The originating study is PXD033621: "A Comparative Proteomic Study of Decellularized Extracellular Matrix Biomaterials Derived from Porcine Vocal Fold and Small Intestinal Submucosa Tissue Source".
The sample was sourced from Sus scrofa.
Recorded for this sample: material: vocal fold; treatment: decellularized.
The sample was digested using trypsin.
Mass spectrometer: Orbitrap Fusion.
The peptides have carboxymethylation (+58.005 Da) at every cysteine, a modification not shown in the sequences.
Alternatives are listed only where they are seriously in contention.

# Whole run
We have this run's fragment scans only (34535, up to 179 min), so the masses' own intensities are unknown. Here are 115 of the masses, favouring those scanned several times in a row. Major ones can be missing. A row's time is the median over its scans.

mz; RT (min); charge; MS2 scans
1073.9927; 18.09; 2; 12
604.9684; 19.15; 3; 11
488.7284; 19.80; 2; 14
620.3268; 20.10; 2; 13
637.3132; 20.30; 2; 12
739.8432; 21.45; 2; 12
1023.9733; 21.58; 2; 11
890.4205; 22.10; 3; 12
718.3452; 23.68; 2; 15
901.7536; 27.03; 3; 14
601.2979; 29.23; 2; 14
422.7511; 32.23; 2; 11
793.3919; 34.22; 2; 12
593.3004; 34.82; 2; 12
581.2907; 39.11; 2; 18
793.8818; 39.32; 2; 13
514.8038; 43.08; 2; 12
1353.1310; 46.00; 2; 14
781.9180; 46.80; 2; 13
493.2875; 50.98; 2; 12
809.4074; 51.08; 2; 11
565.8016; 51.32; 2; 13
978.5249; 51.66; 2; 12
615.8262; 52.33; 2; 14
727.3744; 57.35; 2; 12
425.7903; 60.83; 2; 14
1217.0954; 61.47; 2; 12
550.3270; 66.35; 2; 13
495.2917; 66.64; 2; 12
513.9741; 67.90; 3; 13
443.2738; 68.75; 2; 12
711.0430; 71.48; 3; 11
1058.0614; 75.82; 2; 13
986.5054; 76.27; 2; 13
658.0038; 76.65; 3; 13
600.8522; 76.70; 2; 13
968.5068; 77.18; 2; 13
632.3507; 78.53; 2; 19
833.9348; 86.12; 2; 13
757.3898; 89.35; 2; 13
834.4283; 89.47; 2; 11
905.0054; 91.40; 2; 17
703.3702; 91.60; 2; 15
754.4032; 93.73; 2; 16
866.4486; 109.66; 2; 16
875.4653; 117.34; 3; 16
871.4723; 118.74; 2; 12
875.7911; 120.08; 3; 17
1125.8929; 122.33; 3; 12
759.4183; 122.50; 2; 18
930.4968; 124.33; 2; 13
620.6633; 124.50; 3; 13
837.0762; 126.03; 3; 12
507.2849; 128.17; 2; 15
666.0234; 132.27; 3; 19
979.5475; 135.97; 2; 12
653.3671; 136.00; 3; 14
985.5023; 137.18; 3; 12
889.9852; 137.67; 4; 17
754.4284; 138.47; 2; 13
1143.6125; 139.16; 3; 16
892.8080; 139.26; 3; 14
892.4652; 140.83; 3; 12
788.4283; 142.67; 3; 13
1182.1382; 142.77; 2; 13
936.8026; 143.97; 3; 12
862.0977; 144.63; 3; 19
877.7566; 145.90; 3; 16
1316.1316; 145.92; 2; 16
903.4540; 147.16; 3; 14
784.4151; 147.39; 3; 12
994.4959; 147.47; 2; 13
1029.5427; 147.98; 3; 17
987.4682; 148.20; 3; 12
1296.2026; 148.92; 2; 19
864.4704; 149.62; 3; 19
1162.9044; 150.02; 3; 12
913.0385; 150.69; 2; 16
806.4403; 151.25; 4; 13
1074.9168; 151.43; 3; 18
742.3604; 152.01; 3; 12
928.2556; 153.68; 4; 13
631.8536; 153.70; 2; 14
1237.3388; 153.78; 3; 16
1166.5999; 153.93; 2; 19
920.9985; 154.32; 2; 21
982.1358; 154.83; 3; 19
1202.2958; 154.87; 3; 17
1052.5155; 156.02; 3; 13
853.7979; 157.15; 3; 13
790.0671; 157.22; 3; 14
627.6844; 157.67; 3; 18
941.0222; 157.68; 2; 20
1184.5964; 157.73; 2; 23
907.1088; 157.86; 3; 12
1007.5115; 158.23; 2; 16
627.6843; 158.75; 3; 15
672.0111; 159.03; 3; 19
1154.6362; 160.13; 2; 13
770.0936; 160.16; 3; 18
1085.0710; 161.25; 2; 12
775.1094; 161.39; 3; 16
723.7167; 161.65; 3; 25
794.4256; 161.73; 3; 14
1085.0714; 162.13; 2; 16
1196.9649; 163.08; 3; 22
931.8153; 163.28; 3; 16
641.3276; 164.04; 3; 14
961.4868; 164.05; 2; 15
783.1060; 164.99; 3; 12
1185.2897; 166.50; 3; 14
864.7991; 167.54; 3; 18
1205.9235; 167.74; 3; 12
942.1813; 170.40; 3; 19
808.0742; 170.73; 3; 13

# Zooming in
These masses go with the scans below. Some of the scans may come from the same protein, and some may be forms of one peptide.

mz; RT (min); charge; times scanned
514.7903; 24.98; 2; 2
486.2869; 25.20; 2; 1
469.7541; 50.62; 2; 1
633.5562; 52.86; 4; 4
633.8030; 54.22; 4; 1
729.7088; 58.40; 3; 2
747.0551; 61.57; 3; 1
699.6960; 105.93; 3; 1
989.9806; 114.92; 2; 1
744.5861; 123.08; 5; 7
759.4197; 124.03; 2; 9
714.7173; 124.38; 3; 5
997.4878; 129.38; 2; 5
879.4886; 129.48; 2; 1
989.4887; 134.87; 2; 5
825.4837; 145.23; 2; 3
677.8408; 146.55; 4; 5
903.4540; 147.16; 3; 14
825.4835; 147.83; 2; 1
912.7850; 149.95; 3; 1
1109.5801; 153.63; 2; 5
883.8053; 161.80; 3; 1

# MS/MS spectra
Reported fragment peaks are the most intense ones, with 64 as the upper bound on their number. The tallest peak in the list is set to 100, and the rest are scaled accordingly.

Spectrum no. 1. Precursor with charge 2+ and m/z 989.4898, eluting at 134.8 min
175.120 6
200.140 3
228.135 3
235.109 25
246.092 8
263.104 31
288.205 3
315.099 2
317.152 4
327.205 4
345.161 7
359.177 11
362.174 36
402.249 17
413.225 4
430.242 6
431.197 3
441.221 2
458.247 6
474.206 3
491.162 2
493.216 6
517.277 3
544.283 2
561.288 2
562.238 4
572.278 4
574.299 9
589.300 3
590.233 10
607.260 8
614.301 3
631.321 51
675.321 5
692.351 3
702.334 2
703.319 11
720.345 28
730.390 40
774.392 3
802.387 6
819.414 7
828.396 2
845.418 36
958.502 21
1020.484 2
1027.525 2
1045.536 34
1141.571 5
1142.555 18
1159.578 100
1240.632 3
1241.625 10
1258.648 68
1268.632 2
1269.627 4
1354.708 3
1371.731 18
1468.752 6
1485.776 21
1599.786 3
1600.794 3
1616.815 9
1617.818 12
Call: DFVMNLVNSLDVGGDNIR [99%]
Ion assignments: 175.120: y1, 200.140: internal NL-CO, 228.135: internal NL, 235.109: a2, 246.092: internal MN, 263.104: b2, 288.205: y2, 327.205: internal NLV, 345.161: internal VMN, 359.177: internal MNL, 362.174: b3, 402.249: y3, 458.247: internal VMNL, 493.216: b4, 517.277: y4, 574.299: y5, 590.233: b5-NH3, 607.260: b5, 631.321: y6, 692.351: a6, 702.334: b6-H2O, 703.319: b6-NH3, 720.345: b6, 730.390: y7, 802.387: b7-NH3, 819.414: b7, 828.396: y8-NH3, 845.418: y8, 958.502: y9, 1020.484: b9, 1027.525: y10-H2O, 1045.536: y10, 1141.571: y11-H2O, 1142.555: y11-NH3, 1159.578: y11, 1240.632: y12-H2O, 1241.625: y12-NH3, 1258.648: y12, 1354.708: y13-NH3, 1371.731: y13, 1468.752: y14-NH3, 1485.776: y14, 1599.786: y15-NH3, 1600.794: y15-NH3 M+1, 1616.815: y15, 1617.818: y15 M+1

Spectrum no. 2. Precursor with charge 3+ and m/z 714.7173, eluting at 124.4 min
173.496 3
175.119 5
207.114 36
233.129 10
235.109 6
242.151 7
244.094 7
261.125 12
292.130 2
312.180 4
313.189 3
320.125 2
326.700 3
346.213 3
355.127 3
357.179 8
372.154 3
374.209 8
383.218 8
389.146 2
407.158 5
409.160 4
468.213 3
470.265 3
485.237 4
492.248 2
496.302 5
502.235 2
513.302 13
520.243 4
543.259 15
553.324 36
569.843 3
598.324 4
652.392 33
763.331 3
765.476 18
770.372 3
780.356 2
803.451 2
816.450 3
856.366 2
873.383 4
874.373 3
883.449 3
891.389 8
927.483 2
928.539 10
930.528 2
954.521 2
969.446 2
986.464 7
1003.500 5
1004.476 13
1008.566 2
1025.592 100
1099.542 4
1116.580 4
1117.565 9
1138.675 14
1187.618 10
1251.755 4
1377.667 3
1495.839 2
Call: SFGDLQDQLLPYIVGIAHR [99%]
Ion assignments: 175.119: y1, 207.114: a2, 233.129: internal PY-CO, 235.109: b2, 242.151: internal LQ, 244.094: internal QD, 261.125: internal PY, 292.130: b3, 312.180: y2, 320.125: internal FGD, 326.700: y6++, 357.179: internal DLQ, 372.154: internal QDQ, 374.209: internal LPY, 383.218: y3, 389.146: b4-H2O, 407.158: b4, 470.265: internal DQLL, 485.237: internal LQDQ, 492.248: a5, 496.302: y4, 502.235: b5-H2O, 513.302: y9++, 520.243: b5, 553.324: y5, 569.843: y10++, 652.392: y6, 763.331: b7, 765.476: y7, 803.451: y14-NH3++, 873.383: b8-H2O, 891.389: b8, 928.539: y8, 954.521: y17++, 986.464: b9-H2O, 1004.476: b9, 1008.566: y9-NH3, 1025.592: y9, 1099.542: b10-H2O, 1117.565: b10, 1138.675: y10, 1251.755: y11, 1377.667: b12

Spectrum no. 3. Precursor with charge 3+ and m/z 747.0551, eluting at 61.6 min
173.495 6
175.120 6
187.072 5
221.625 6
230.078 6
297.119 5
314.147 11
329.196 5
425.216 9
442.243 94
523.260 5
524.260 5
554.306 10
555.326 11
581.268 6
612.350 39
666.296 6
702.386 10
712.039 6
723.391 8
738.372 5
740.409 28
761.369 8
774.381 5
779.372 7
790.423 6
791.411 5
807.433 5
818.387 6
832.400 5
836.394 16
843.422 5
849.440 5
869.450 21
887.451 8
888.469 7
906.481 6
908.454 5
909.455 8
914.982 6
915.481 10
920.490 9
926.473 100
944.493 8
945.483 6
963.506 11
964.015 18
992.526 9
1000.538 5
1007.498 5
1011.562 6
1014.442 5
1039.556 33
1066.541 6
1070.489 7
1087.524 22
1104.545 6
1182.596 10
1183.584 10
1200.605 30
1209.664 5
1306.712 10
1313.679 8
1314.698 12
Call: GAQGPP(ox)GPTGPPGLIGEQGIP(ox)GPR [70%]; another sequence or form [30%]
Ion assignments: 175.120: y1, 187.072: internal GE, 221.625: y4++, 297.119: b4-NH3, 314.147: b4, 329.196: y3, 425.216: y4-NH3, 442.243: y4, 555.326: y5, 581.268: b7, 612.350: y6, 702.386: y14++, 740.409: y7, 779.372: b9, 818.387: b10-H2O, 836.394: b10, 869.450: y8, 908.454: y9-H2O, 914.982: y19++, 915.481: y19++ M+1, 926.473: y9, 963.506: y20++, 964.015: y20++ M+1, 1039.556: y10, 1070.489: b13-NH3, 1087.524: b13, 1182.596: b14-H2O, 1183.584: b14-NH3, 1200.605: b14, 1209.664: y12, 1306.712: y13, 1313.679: b15

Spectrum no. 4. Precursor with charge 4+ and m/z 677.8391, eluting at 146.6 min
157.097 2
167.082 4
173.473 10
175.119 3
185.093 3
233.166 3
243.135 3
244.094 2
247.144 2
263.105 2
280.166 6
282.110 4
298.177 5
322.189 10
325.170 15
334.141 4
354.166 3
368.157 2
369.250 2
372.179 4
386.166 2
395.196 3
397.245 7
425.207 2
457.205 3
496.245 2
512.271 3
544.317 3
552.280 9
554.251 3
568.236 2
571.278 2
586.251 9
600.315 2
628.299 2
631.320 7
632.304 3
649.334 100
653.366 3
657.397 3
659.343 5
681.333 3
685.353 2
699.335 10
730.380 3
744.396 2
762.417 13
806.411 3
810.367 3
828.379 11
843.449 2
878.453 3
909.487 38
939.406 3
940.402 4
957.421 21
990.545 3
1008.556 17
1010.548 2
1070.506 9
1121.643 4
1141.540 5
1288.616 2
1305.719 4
Call: AADQAELEEIAFDPSLVFIPTEFR [99%]
Ion assignments: 157.097: internal PS-CO, 167.082: internal PS-H2O, 175.119: y1, 185.093: internal PS, 243.135: internal EL, 244.094: internal DQ, 247.144: internal VF, 263.105: internal FD, 280.166: internal PSL-H2O, 298.177: internal PSL, 322.189: y2, 325.170: y5++, 334.141: internal AFD, 354.166: internal ELE-H2O, 368.157: b4-H2O, 372.179: internal ELE, 386.166: b4, 397.245: internal PSLV, 457.205: b5, 544.317: internal PSLVF, 552.280: y4, 568.236: b6-H2O, 586.251: b6, 631.320: y5-H2O, 632.304: y5-NH3, 649.334: y5, 653.366: y11++, 657.397: internal PSLVFI, 699.335: b7, 762.417: y6, 810.367: b8-H2O, 828.379: b8, 909.487: y7, 939.406: b9-H2O, 940.402: b9-NH3, 957.421: b9, 990.545: y8-H2O, 1008.556: y8, 1070.506: b10, 1121.643: y9, 1141.540: b11, 1288.616: b12, 1305.719: y11

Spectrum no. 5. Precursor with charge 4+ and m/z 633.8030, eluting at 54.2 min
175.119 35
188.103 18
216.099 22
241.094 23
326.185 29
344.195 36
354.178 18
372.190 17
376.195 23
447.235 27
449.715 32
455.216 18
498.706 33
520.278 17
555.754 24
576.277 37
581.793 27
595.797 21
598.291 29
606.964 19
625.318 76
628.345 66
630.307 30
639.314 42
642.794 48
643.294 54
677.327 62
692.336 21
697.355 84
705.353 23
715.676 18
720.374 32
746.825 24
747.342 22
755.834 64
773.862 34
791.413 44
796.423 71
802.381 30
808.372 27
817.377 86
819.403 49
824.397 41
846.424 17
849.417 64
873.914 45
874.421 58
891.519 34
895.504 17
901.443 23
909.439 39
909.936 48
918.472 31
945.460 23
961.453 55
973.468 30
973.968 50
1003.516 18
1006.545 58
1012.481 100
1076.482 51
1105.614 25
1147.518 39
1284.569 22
Call: GGSGLNTGAALSYVHAN(deam)HFTEAGGSR [98%]
Ion assignments: 175.119: y1, 241.094: b4-H2O, 344.195: a5, 354.178: b5-H2O, 372.190: b5, 376.195: y4, 447.235: y5, 576.277: y6, 630.307: y18+++, 642.794: y12++, 643.294: y12++ M+1, 677.327: y7, 692.336: y13++, 773.862: y14++, 808.372: y15-H2O++, 817.377: y15++, 824.397: y8, 873.914: y16++, 874.421: y16++ M+1, 909.439: y17++, 909.936: y17++ M+1, 961.453: y9, 973.468: y19++, 973.968: y19++ M+1, 1076.482: y10, 1147.518: y11, 1284.569: y12

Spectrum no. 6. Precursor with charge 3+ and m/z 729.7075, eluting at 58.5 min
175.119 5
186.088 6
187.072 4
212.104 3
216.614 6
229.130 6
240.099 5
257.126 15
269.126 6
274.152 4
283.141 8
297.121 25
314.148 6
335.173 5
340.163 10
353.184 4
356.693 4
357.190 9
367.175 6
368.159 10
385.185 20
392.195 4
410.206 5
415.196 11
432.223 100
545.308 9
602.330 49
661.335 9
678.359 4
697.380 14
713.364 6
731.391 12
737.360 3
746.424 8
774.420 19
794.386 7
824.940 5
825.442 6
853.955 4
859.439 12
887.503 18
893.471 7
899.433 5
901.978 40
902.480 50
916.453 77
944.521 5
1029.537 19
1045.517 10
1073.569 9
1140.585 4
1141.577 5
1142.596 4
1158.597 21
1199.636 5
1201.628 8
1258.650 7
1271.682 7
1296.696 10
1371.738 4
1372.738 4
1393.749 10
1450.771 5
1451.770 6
Call: GAQGAPGPTGPPGLIGEQGIP(ox)GSR [65%]; another sequence or form [35%]
Ion assignments: 175.119: y1, 186.088: internal QG, 187.072: internal GE, 216.614: y4++, 229.130: a3, 240.099: b3-NH3, 257.126: b3, 283.141: internal GAPG, 297.121: b4-NH3, 314.148: b4, 353.184: internal PGPT, 356.693: y7-H2O++, 357.190: a5, 367.175: b5-H2O, 368.159: b5-NH3, 385.185: b5, 410.206: internal PGPTG, 415.196: y4-NH3, 432.223: y4, 545.308: y5, 602.330: y6, 697.380: y14++, 713.364: y7-NH3, 737.360: b9, 794.386: b10, 824.940: y17++, 825.442: y17++ M+1, 859.439: y8, 893.471: y19-NH3++, 899.433: y9-NH3, 901.978: y19++, 902.480: y19++ M+1, 916.453: y9, 1029.537: y10, 1045.517: b13, 1140.585: b14-H2O, 1141.577: b14-NH3, 1158.597: b14, 1199.636: y12, 1271.682: b15, 1296.696: y13, 1393.749: y14, 1450.771: y15, 1451.770: y15 M+1

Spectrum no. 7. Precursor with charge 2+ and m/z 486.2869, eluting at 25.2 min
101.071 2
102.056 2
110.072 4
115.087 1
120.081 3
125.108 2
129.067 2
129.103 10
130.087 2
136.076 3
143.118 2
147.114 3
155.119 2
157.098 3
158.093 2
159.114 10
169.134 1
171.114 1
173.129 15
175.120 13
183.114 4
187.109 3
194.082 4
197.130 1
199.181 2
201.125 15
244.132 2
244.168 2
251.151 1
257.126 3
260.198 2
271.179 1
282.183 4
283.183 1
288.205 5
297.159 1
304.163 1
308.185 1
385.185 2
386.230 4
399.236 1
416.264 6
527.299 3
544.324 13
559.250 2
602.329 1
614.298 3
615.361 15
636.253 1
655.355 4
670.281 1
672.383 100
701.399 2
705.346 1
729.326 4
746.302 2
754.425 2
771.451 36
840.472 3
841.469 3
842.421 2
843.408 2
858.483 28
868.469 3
Call: LSVGAQQIR [99%]
Ion assignments: 101.071: imm. Q, 129.067: internal GA, 129.103: internal VG-CO, 157.098: internal VG, 158.093: y1-NH3, 159.114: internal SV-CO, 173.129: a2, 175.120: y1, 183.114: b2-H2O, 187.109: internal SV, 201.125: b2, 244.132: internal SVG, 257.126: internal QQ, 271.179: y2-NH3, 282.183: b3-H2O, 288.205: y2, 308.185: y5++, 385.185: internal GAQQ, 386.230: y7++, 399.236: y3-NH3, 416.264: y3, 527.299: y4-NH3, 544.324: y4, 615.361: y5, 655.355: y6-NH3, 672.383: y6, 754.425: y7-NH3, 771.451: y7, 840.472: y8-H2O, 841.469: y8-H2O M+1, 858.483: y8

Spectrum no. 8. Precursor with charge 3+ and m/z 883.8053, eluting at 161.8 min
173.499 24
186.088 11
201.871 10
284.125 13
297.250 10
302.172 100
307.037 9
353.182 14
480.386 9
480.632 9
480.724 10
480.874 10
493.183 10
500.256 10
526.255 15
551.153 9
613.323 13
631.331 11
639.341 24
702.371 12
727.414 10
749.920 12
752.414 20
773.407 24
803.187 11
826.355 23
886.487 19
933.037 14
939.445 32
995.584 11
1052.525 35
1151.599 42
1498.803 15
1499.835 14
Call: NADPGELELIVPSPAFILTAES(fo)LPK [25%]; NADPGELELIVPSPAFILT(fo)AESLPK [10%]; another sequence or form [65%]
Ion assignments for the first candidate: 186.088: b2, 284.125: internal ADP, 353.182: internal PSPA, 500.256: internal PSPAF, 526.255: internal PGELE, 639.341: internal PGELEL, 749.920: y14++, 773.407: y7, 826.355: b8, 886.487: y8, 939.445: b9, 1052.525: b10, 1151.599: b11, 1498.803: y14

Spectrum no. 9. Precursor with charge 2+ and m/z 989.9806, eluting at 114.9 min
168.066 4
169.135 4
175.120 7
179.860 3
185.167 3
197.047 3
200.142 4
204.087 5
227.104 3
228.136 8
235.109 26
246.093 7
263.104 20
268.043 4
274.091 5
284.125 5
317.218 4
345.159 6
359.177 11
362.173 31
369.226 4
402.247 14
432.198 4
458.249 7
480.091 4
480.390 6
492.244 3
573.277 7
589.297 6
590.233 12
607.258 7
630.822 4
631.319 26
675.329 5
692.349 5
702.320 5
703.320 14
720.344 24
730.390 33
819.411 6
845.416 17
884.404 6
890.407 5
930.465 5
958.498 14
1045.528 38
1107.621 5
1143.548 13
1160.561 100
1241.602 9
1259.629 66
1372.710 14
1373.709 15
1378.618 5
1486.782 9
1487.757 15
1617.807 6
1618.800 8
Relative to scan 1, the neutral mass is about 0.98 Da heavier. Recurring here: scan 1's b7, y1, y3, y6, y7, y8, y9 and y10. Shifted by that mass: that scan's y11 to 1160.561, y12 to 1259.629, y13 to 1372.710, y15 to 1617.807.
Call: DFVMNLVN(deam)SLDVGGDNIR [99%]
Ion assignments: 175.120: y1, 200.142: internal NL-CO, 228.136: internal NL, 235.109: a2, 246.093: internal MN, 263.104: b2, 345.159: internal VMN, 359.177: internal MNL, 362.173: b3, 402.247: y3, 458.249: internal VMNL, 590.233: b5-NH3, 607.258: b5, 631.319: y6, 692.349: a6, 703.320: b6-NH3, 720.344: b6, 730.390: y7, 819.411: b7, 845.416: y8, 958.498: y9, 1045.528: y10, 1160.561: y11, 1259.629: y12, 1372.710: y13, 1373.709: y13 M+1, 1617.807: y15, 1618.800: y15 M+1

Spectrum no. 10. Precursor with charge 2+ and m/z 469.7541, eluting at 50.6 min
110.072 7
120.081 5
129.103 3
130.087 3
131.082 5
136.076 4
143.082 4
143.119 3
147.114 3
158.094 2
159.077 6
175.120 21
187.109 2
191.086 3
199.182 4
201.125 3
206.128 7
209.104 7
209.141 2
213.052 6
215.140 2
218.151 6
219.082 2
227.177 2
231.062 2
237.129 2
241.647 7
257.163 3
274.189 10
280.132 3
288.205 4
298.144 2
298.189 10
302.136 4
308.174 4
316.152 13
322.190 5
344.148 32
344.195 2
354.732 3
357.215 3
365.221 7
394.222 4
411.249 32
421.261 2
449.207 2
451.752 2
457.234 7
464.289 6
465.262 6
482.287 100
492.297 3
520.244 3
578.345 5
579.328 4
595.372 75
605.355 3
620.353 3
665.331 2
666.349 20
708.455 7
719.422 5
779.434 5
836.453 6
Call: (fo)-SDLLAHVR [90%]
Ion assignments: 110.072: imm. H, 158.094: y1-NH3, 175.120: y1, 199.182: internal LL-CO, 209.104: internal AH, 213.052: b2-H2O, 227.177: internal LL, 231.062: b2, 241.647: y4++, 257.163: y2-NH3, 274.189: y2, 298.189: y5++, 308.174: internal AHV, 316.152: a3, 322.190: internal LAH, 344.148: b3, 354.732: y6++, 394.222: y3-NH3, 411.249: y3, 421.261: internal LAHV, 457.234: b4, 465.262: y4-NH3, 482.287: y4, 578.345: y5-NH3, 595.372: y5, 665.331: b6, 708.455: y6

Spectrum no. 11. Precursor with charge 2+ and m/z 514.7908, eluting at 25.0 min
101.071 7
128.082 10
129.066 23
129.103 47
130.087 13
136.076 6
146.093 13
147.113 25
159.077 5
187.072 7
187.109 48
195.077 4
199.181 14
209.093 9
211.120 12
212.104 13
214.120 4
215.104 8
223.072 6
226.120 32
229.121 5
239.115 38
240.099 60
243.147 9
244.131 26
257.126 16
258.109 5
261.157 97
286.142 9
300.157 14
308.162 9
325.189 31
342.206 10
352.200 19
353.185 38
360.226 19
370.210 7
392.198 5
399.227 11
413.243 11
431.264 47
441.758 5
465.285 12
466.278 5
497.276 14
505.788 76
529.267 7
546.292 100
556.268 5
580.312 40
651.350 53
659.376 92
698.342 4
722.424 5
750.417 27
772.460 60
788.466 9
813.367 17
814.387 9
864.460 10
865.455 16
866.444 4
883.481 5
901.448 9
Call: QQIIDAVNK [99%]
Ion assignments: 101.071: a1, 129.103: y1-H2O, 130.087: y1-NH3, 147.113: y1, 159.077: internal DA-CO, 187.072: internal DA, 214.120: internal VN, 229.121: internal ID, 239.115: b2-H2O, 240.099: b2-NH3, 243.147: y2-H2O, 244.131: y2-NH3, 257.126: b2, 261.157: y2, 286.142: internal DAV, 300.157: internal IDA, 342.206: internal IID, 352.200: b3-H2O, 353.185: b3-NH3, 360.226: y3, 370.210: b3, 399.227: internal IDAV, 413.243: internal IIDA, 431.264: y4, 441.758: y8-H2O++, 465.285: b4-H2O, 505.788: parent-H2O++, 529.267: y5-NH3, 546.292: y5, 580.312: b5-H2O, 651.350: b6-H2O, 659.376: y6, 750.417: b7-H2O, 772.460: y7, 864.460: b8-H2O

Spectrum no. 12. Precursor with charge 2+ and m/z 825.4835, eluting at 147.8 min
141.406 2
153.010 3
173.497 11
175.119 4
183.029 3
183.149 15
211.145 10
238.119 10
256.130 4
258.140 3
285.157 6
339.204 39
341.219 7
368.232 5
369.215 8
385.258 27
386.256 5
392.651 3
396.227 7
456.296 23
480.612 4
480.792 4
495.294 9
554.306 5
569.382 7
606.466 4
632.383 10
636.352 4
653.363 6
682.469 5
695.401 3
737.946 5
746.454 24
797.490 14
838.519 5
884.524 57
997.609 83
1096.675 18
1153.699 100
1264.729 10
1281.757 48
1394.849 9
Call: ASPLQGVLSS(fo)LLAPLR [90%]
Ion assignments: 175.119: y1, 183.149: internal PL-CO, 211.145: internal PL, 238.119: b3-H2O, 256.130: b3, 285.157: internal QGV, 339.204: internal PLQ, 341.219: a4, 368.232: y3-NH3, 369.215: b4, 385.258: y3, 396.227: internal PLQG, 456.296: y4, 495.294: internal PLQGV, 569.382: y5, 632.383: y12-H2O++, 653.363: b7, 682.469: y6, 737.946: y14-NH3++, 746.454: y14++, 797.490: y7, 884.524: y8, 997.609: y9, 1096.675: y10, 1153.699: y11, 1264.729: y12-NH3, 1281.757: y12, 1394.849: y13

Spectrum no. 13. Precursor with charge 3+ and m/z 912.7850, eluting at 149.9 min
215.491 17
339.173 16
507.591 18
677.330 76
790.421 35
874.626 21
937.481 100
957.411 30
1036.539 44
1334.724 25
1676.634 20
Call: AADQAELEEIAFDPSLVFIPT(fo)EFR [35%]; another sequence or form [65%]
Ion assignments: 339.173: y5++, 677.330: y5, 790.421: y6, 937.481: y7, 957.411: b9, 1036.539: y8

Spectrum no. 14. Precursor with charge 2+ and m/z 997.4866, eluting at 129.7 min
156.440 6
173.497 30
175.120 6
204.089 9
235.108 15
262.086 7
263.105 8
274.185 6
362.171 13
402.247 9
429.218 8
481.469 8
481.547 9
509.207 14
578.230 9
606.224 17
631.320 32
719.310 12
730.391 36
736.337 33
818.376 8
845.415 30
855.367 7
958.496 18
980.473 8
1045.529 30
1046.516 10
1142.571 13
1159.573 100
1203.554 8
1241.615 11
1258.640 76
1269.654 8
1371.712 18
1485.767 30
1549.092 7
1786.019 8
Against scan 1, the neutral mass is about 15.99 Da heavier. The peaks in common include that scan's y7, y8, y9, y10, y11, y12, y13 and y14. Shifted by that mass: scan 1's b4 to 509.207, b6 to 736.337.
Call: DFVM(ox)NLVNSLDVGGDNIR [99%]
Ion assignments: 175.120: y1, 235.108: a2, 262.086: internal M(ox)N, 263.105: b2, 362.171: b3, 402.247: y3, 509.207: b4, 606.224: b5-NH3, 631.320: y6, 719.310: b6-NH3, 730.391: y7, 736.337: b6, 818.376: b7-NH3, 845.415: y8, 958.496: y9, 1045.529: y10, 1159.573: y11, 1241.615: y12-NH3, 1258.640: y12, 1371.712: y13, 1485.767: y14

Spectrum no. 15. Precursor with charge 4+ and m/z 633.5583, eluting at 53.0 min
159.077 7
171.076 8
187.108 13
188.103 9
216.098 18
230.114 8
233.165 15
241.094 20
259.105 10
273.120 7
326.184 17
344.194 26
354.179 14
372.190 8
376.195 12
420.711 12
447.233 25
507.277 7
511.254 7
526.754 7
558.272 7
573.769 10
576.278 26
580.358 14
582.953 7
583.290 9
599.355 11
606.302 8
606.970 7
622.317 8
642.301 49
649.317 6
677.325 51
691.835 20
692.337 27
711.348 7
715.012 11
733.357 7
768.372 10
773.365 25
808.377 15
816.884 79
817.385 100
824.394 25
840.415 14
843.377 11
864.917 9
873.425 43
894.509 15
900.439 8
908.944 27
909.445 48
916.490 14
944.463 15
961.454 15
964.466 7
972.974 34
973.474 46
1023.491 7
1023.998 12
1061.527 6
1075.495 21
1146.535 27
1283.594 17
Compared with scan 5, this peptide measures about 0.98 Da lighter. Recurring here: scan 5's b5, y4, y5, y6, y7, y8 and y9. Moved by the same mass, divided by the ion's charge: scan 5's y10 to 1075.495, y11 to 1146.535, y12 to 1283.594, y12++ to 642.301, y13++ to 691.835.
Call: GGSGLNTGAALSYVHANHFTEAGGSR [99%]
Ion assignments: 159.077: internal TG, 188.103: internal NT-CO, 216.098: internal NT, 230.114: internal TGA, 241.094: b4-H2O, 259.105: b4, 273.120: internal NTG, 344.194: a5, 354.179: b5-H2O, 372.190: b5, 376.195: y4, 447.233: y5, 558.272: y6-H2O, 573.769: y11++, 576.278: y6, 583.290: y23++++, 606.302: y17+++, 642.301: y12++, 677.325: y7, 691.835: y13++, 692.337: y13++ M+1, 768.372: b10-H2O, 773.365: y14++, 808.377: y15-NH3++, 816.884: y15++, 817.385: y15++ M+1, 824.394: y8, 864.917: y16-NH3++, 873.425: y16++, 900.439: y17-NH3++, 908.944: y17++, 909.445: y17++ M+1, 944.463: y18++, 961.454: y9, 964.466: y19-NH3++, 972.974: y19++, 973.474: y19++ M+1, 1023.491: y20++, 1023.998: y20++ M+1, 1075.495: y10, 1146.535: y11, 1283.594: y12

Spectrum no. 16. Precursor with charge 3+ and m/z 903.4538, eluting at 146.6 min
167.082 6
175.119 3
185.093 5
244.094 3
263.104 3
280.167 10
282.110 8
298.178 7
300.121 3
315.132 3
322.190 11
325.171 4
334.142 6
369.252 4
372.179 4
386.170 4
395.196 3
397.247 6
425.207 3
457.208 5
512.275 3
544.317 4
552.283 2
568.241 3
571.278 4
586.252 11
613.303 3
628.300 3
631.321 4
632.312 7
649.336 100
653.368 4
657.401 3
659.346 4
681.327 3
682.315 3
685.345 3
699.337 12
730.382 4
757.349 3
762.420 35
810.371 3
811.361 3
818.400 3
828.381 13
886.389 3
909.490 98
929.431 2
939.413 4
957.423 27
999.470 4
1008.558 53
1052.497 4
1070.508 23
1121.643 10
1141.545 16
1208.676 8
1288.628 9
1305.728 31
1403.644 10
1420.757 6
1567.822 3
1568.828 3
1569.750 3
Same neutral mass as scan 4, in a different charge state and at about the same time. The peaks in common include that scan's y5, y5++, y6, y7, y8, y9, y11 and y11++.
Call: AADQAELEEIAFDPSLVFIPTEFR [99%]
Ion assignments: 167.082: internal PS-H2O, 175.119: y1, 185.093: internal PS, 244.094: internal DQ, 263.104: internal FD, 280.167: internal PSL-H2O, 282.110: internal DPS-H2O, 298.178: internal PSL, 300.121: internal DPS, 315.132: internal ADQ, 322.190: y2, 325.171: y5++, 334.142: internal AFD, 372.179: internal ELE, 386.170: b4, 397.247: internal PSLV, 457.208: b5, 544.317: internal PSLVF, 552.283: y4, 568.241: b6-H2O, 586.252: b6, 631.321: y5-H2O, 632.312: y5-NH3, 649.336: y5, 653.368: y11++, 657.401: internal PSLVFI, 681.327: b7-H2O, 682.315: b7-NH3, 699.337: b7, 762.420: y6, 810.371: b8-H2O, 828.381: b8, 909.490: y7, 929.431: a9, 939.413: b9-H2O, 957.423: b9, 1008.558: y8, 1052.497: b10-H2O, 1070.508: b10, 1121.643: y9, 1141.545: b11, 1208.676: y10, 1305.728: y11, 1403.644: b13, 1420.757: y12, 1567.822: y13, 1568.828: y13 M+1

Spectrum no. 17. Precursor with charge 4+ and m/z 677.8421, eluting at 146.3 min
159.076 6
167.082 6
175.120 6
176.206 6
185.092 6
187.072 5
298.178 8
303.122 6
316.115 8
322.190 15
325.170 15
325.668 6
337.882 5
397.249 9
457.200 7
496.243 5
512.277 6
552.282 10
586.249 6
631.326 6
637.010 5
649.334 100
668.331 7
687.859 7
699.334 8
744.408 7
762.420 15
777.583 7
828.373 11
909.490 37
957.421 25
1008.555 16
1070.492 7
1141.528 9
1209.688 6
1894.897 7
The same neutral mass as scan 16, at another charge and at about the same time. Recurring here: scan 16's y1, y2, y4, y5, y5++, y6, y7 and y8.
Call: AADQAELEEIAFDPSLVFIPTEFR [99%]
Ion assignments: 159.076: internal AD-CO, 167.082: internal PS-H2O, 175.120: y1, 185.092: internal PS, 187.072: internal AD, 298.178: internal PSL, 322.190: y2, 325.170: y5++, 397.249: internal PSLV, 457.200: b5, 552.282: y4, 586.249: b6, 631.326: y5-H2O, 649.334: y5, 699.334: b7, 744.408: y6-H2O, 762.420: y6, 828.373: b8, 909.490: y7, 957.421: b9, 1008.555: y8, 1070.492: b10, 1141.528: b11

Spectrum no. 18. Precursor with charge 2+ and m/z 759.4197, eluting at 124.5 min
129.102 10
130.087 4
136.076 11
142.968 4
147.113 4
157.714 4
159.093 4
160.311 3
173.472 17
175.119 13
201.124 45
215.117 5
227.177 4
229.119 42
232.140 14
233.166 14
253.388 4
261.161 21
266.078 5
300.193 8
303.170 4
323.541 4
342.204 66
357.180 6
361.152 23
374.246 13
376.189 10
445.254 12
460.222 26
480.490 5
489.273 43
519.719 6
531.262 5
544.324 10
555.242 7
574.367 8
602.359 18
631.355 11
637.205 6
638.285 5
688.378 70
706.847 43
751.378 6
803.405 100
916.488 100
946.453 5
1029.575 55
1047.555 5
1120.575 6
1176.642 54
Call: DIIFLLDGSVNVGR [99%]
Ion assignments: 175.119: y1, 201.124: a2, 215.117: y2-NH3, 227.177: internal II, 229.119: b2, 232.140: y2, 233.166: internal IF-CO, 261.161: internal IF, 342.204: b3, 374.246: internal IIF, 445.254: y4, 489.273: b4, 544.324: y5, 574.367: a5, 602.359: b5, 631.355: y6, 688.378: y7, 803.405: y8, 916.488: y9, 1029.575: y10, 1176.642: y11

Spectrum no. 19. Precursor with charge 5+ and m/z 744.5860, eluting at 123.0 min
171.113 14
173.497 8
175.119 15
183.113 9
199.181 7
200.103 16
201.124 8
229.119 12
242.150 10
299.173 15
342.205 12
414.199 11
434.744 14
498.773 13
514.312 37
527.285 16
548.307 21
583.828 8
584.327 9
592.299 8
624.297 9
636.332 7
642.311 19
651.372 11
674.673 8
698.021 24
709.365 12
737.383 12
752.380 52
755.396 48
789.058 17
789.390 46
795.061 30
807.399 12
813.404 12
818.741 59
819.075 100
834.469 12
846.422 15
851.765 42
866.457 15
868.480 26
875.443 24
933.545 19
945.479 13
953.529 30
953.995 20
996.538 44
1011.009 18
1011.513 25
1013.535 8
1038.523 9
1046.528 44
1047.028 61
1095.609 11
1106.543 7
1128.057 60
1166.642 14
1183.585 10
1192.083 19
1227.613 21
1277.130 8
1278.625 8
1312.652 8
Call: LDIGQDLIQVAVAQYADTVRPEFYFNTHPNKR [99%]
Ion assignments: 171.113: internal IG, 175.119: y1, 200.103: internal AQ, 201.124: a2, 229.119: b2, 242.150: internal IQ, 299.173: internal IGQ, 342.205: b3, 414.199: internal DIGQ, 514.312: y4, 527.285: b5, 624.297: b6-H2O, 642.311: b6, 651.372: y5, 698.021: y17+++, 737.383: b7-H2O, 752.380: y18+++, 755.396: b7, 795.061: y19+++, 818.741: y20+++, 819.075: y20+++ M+1, 851.765: y21+++, 866.457: y7, 868.480: b8, 875.443: y22+++, 996.538: b9, 1011.009: y16++, 1011.513: y16++ M+1, 1013.535: y8, 1046.528: y17++, 1047.028: y17++ M+1, 1095.609: b10, 1128.057: y18++, 1166.642: b11, 1183.585: y19-NH3++, 1192.083: y19++, 1227.613: y20++, 1277.130: y21++, 1312.652: y22++

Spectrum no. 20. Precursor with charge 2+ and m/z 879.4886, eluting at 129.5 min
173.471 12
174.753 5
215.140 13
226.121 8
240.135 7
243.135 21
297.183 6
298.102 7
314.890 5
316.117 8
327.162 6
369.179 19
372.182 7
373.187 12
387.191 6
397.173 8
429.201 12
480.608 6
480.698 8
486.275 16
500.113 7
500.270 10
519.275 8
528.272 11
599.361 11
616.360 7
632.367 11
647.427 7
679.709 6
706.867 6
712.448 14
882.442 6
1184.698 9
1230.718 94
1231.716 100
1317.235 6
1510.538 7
Call: IEEGVPQFLILISS(fo)GK [20%]; IEEGVPQFLILIS(fo)SGK [20%]; another sequence or form [60%]
Ion assignments for the first candidate: 215.140: a2, 243.135: b2, 316.117: internal EEG, 372.182: b3, 373.187: internal PQF, 429.201: b4, 486.275: internal PQFL, 519.275: y5, 528.272: b5, 599.361: internal PQFLI, 632.367: y6, 712.448: internal PQFLIL, 882.442: b8-H2O, 1230.718: y11, 1231.716: y11 M+1

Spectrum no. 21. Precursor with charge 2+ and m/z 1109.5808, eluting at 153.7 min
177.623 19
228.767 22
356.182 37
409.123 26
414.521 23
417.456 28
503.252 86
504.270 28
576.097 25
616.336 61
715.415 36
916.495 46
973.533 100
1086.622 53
Call: (fo)-DIVFLVDGSSALGPANFQAIR [40%]; another sequence or form [60%]
Ion assignments: 356.182: b3, 503.252: b4, 616.336: b5, 715.415: b6, 916.495: y8, 973.533: y9, 1086.622: y10

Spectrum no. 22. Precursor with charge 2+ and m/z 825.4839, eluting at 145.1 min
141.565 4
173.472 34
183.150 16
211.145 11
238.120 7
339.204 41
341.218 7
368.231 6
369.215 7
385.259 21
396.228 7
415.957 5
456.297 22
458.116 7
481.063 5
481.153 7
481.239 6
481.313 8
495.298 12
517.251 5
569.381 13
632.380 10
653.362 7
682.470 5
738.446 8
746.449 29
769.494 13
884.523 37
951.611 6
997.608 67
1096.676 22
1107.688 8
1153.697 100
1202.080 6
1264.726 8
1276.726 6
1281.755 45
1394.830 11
Same precursor as scan 12, but 3 min earlier. A modification may sit on another residue here, which would move the fragments between the two sites. Shared peaks include scan 12's y6, y8, y9, y10, y11, y12, y13 and y14++.
Call: ASPLQGVLS(fo)SLLAPLR [90%]
Ion assignments: 183.150: internal PL-CO, 211.145: internal PL, 238.120: b3-H2O, 339.204: internal PLQ, 341.218: a4, 368.231: y3-NH3, 369.215: b4, 385.259: y3, 396.228: internal PLQG, 456.297: y4, 495.298: internal PLQGV, 569.381: y5, 632.380: y12-H2O++, 653.362: b7, 682.470: y6, 746.449: y14++, 769.494: y7, 884.523: y8, 997.608: y9, 1096.676: y10, 1153.697: y11, 1264.726: y12-NH3, 1281.755: y12, 1394.830: y13

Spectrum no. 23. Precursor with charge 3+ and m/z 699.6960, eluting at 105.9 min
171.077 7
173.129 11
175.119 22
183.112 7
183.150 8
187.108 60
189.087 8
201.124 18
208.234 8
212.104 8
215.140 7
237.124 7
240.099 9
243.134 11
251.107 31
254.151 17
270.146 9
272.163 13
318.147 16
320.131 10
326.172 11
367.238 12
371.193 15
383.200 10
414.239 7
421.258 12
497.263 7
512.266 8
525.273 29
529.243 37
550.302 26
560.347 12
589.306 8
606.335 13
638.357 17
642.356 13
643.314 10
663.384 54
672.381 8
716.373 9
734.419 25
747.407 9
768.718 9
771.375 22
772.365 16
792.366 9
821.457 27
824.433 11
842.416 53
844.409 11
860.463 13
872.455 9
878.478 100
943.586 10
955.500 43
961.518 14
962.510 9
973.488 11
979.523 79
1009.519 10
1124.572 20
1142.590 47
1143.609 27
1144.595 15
Call: (ac)-M(ox)KPLDGAALYTGSALEFVR [55%]; M(ox)K(ac)PLDGAALYTGSALEFVR [15%]; (ac)-MKP(ox)LDGAALYTGSALEFVR [15%]; another sequence or form [15%]
Ion assignments for the first candidate: 175.119: y1, 215.140: internal LE-CO, 243.134: internal LE, 254.151: b2-CH4SO, 272.163: internal SAL, 318.147: b2, 326.172: internal PLD, 421.258: y3, 525.273: internal PLDGAA, 550.302: y4, 643.314: b5, 663.384: y5, 734.419: y6, 771.375: b7, 821.457: y7, 842.416: b8, 860.463: y8-H2O, 878.478: y8, 955.500: b9, 961.518: y9-H2O, 962.510: y9-NH3, 979.523: y9, 1124.572: y10-H2O, 1142.590: y10

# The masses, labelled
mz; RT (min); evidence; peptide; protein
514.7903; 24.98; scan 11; QQIIDAVNK; a variant or close relative of COL6A3
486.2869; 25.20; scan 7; LSVGAQQIR; COL6A3
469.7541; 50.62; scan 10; (fo)-SDLLAHVR; COL6A3
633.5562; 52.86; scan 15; GGSGLNTGAALSYVHANHFTEAGGSR; COL6A3
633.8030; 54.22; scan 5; GGSGLNTGAALSYVHAN(deam)HFTEAGGSR; COL6A3
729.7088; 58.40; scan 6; GAQGAPGPTGPPGLIGEQGIP(ox)GSR (uncertain); a variant or close relative of COL6A3, if the peptide is right
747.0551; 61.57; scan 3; GAQGPP(ox)GPTGPPGLIGEQGIP(ox)GPR (uncertain); a variant or close relative of COL6A3, if the peptide is right
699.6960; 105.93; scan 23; (ac)-M(ox)KPLDGAALYTGSALEFVR (site uncertain); COL6A3
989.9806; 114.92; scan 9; DFVMNLVN(deam)SLDVGGDNIR; COL6A3
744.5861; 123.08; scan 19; LDIGQDLIQVAVAQYADTVRPEFYFNTHPNKR; COL6A3
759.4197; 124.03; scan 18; DIIFLLDGSVNVGR; COL6A3
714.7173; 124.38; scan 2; SFGDLQDQLLPYIVGIAHR; COL6A3
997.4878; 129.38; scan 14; DFVM(ox)NLVNSLDVGGDNIR; COL6A3
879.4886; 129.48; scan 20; IEEGVPQFLILISS(fo)GK (only a guess); a variant or close relative of COL6A3, if the peptide is right
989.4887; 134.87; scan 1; DFVMNLVNSLDVGGDNIR; COL6A3
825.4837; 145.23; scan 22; ASPLQGVLS(fo)SLLAPLR; COL6A3
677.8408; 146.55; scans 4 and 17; AADQAELEEIAFDPSLVFIPTEFR; COL6A3
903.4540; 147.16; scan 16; AADQAELEEIAFDPSLVFIPTEFR; COL6A3
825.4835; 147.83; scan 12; ASPLQGVLSS(fo)LLAPLR; COL6A3
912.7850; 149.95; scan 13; AADQAELEEIAFDPSLVFIPT(fo)EFR (only a guess); COL6A3, if the peptide is right
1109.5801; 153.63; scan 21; (fo)-DIVFLVDGSSALGPANFQAIR (only a guess); COL6A3, if the peptide is right
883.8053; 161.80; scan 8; NADPGELELIVPSPAFILTAES(fo)LPK (only a guess); a variant or close relative of COL6A3, if the peptide is right

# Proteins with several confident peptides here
- Scans 1, 2, 4, 5, 7, 9, 10, 11, 12, 14, 15, 16, 17, 18, 19, 22 and 23: 11 peptides of Collagen alpha-3(VI) chain (COL6A3, A0A8D1N6W3) or of its close relatives. Scans 3, 6, 8, 13, 20 and 21 may belong here too.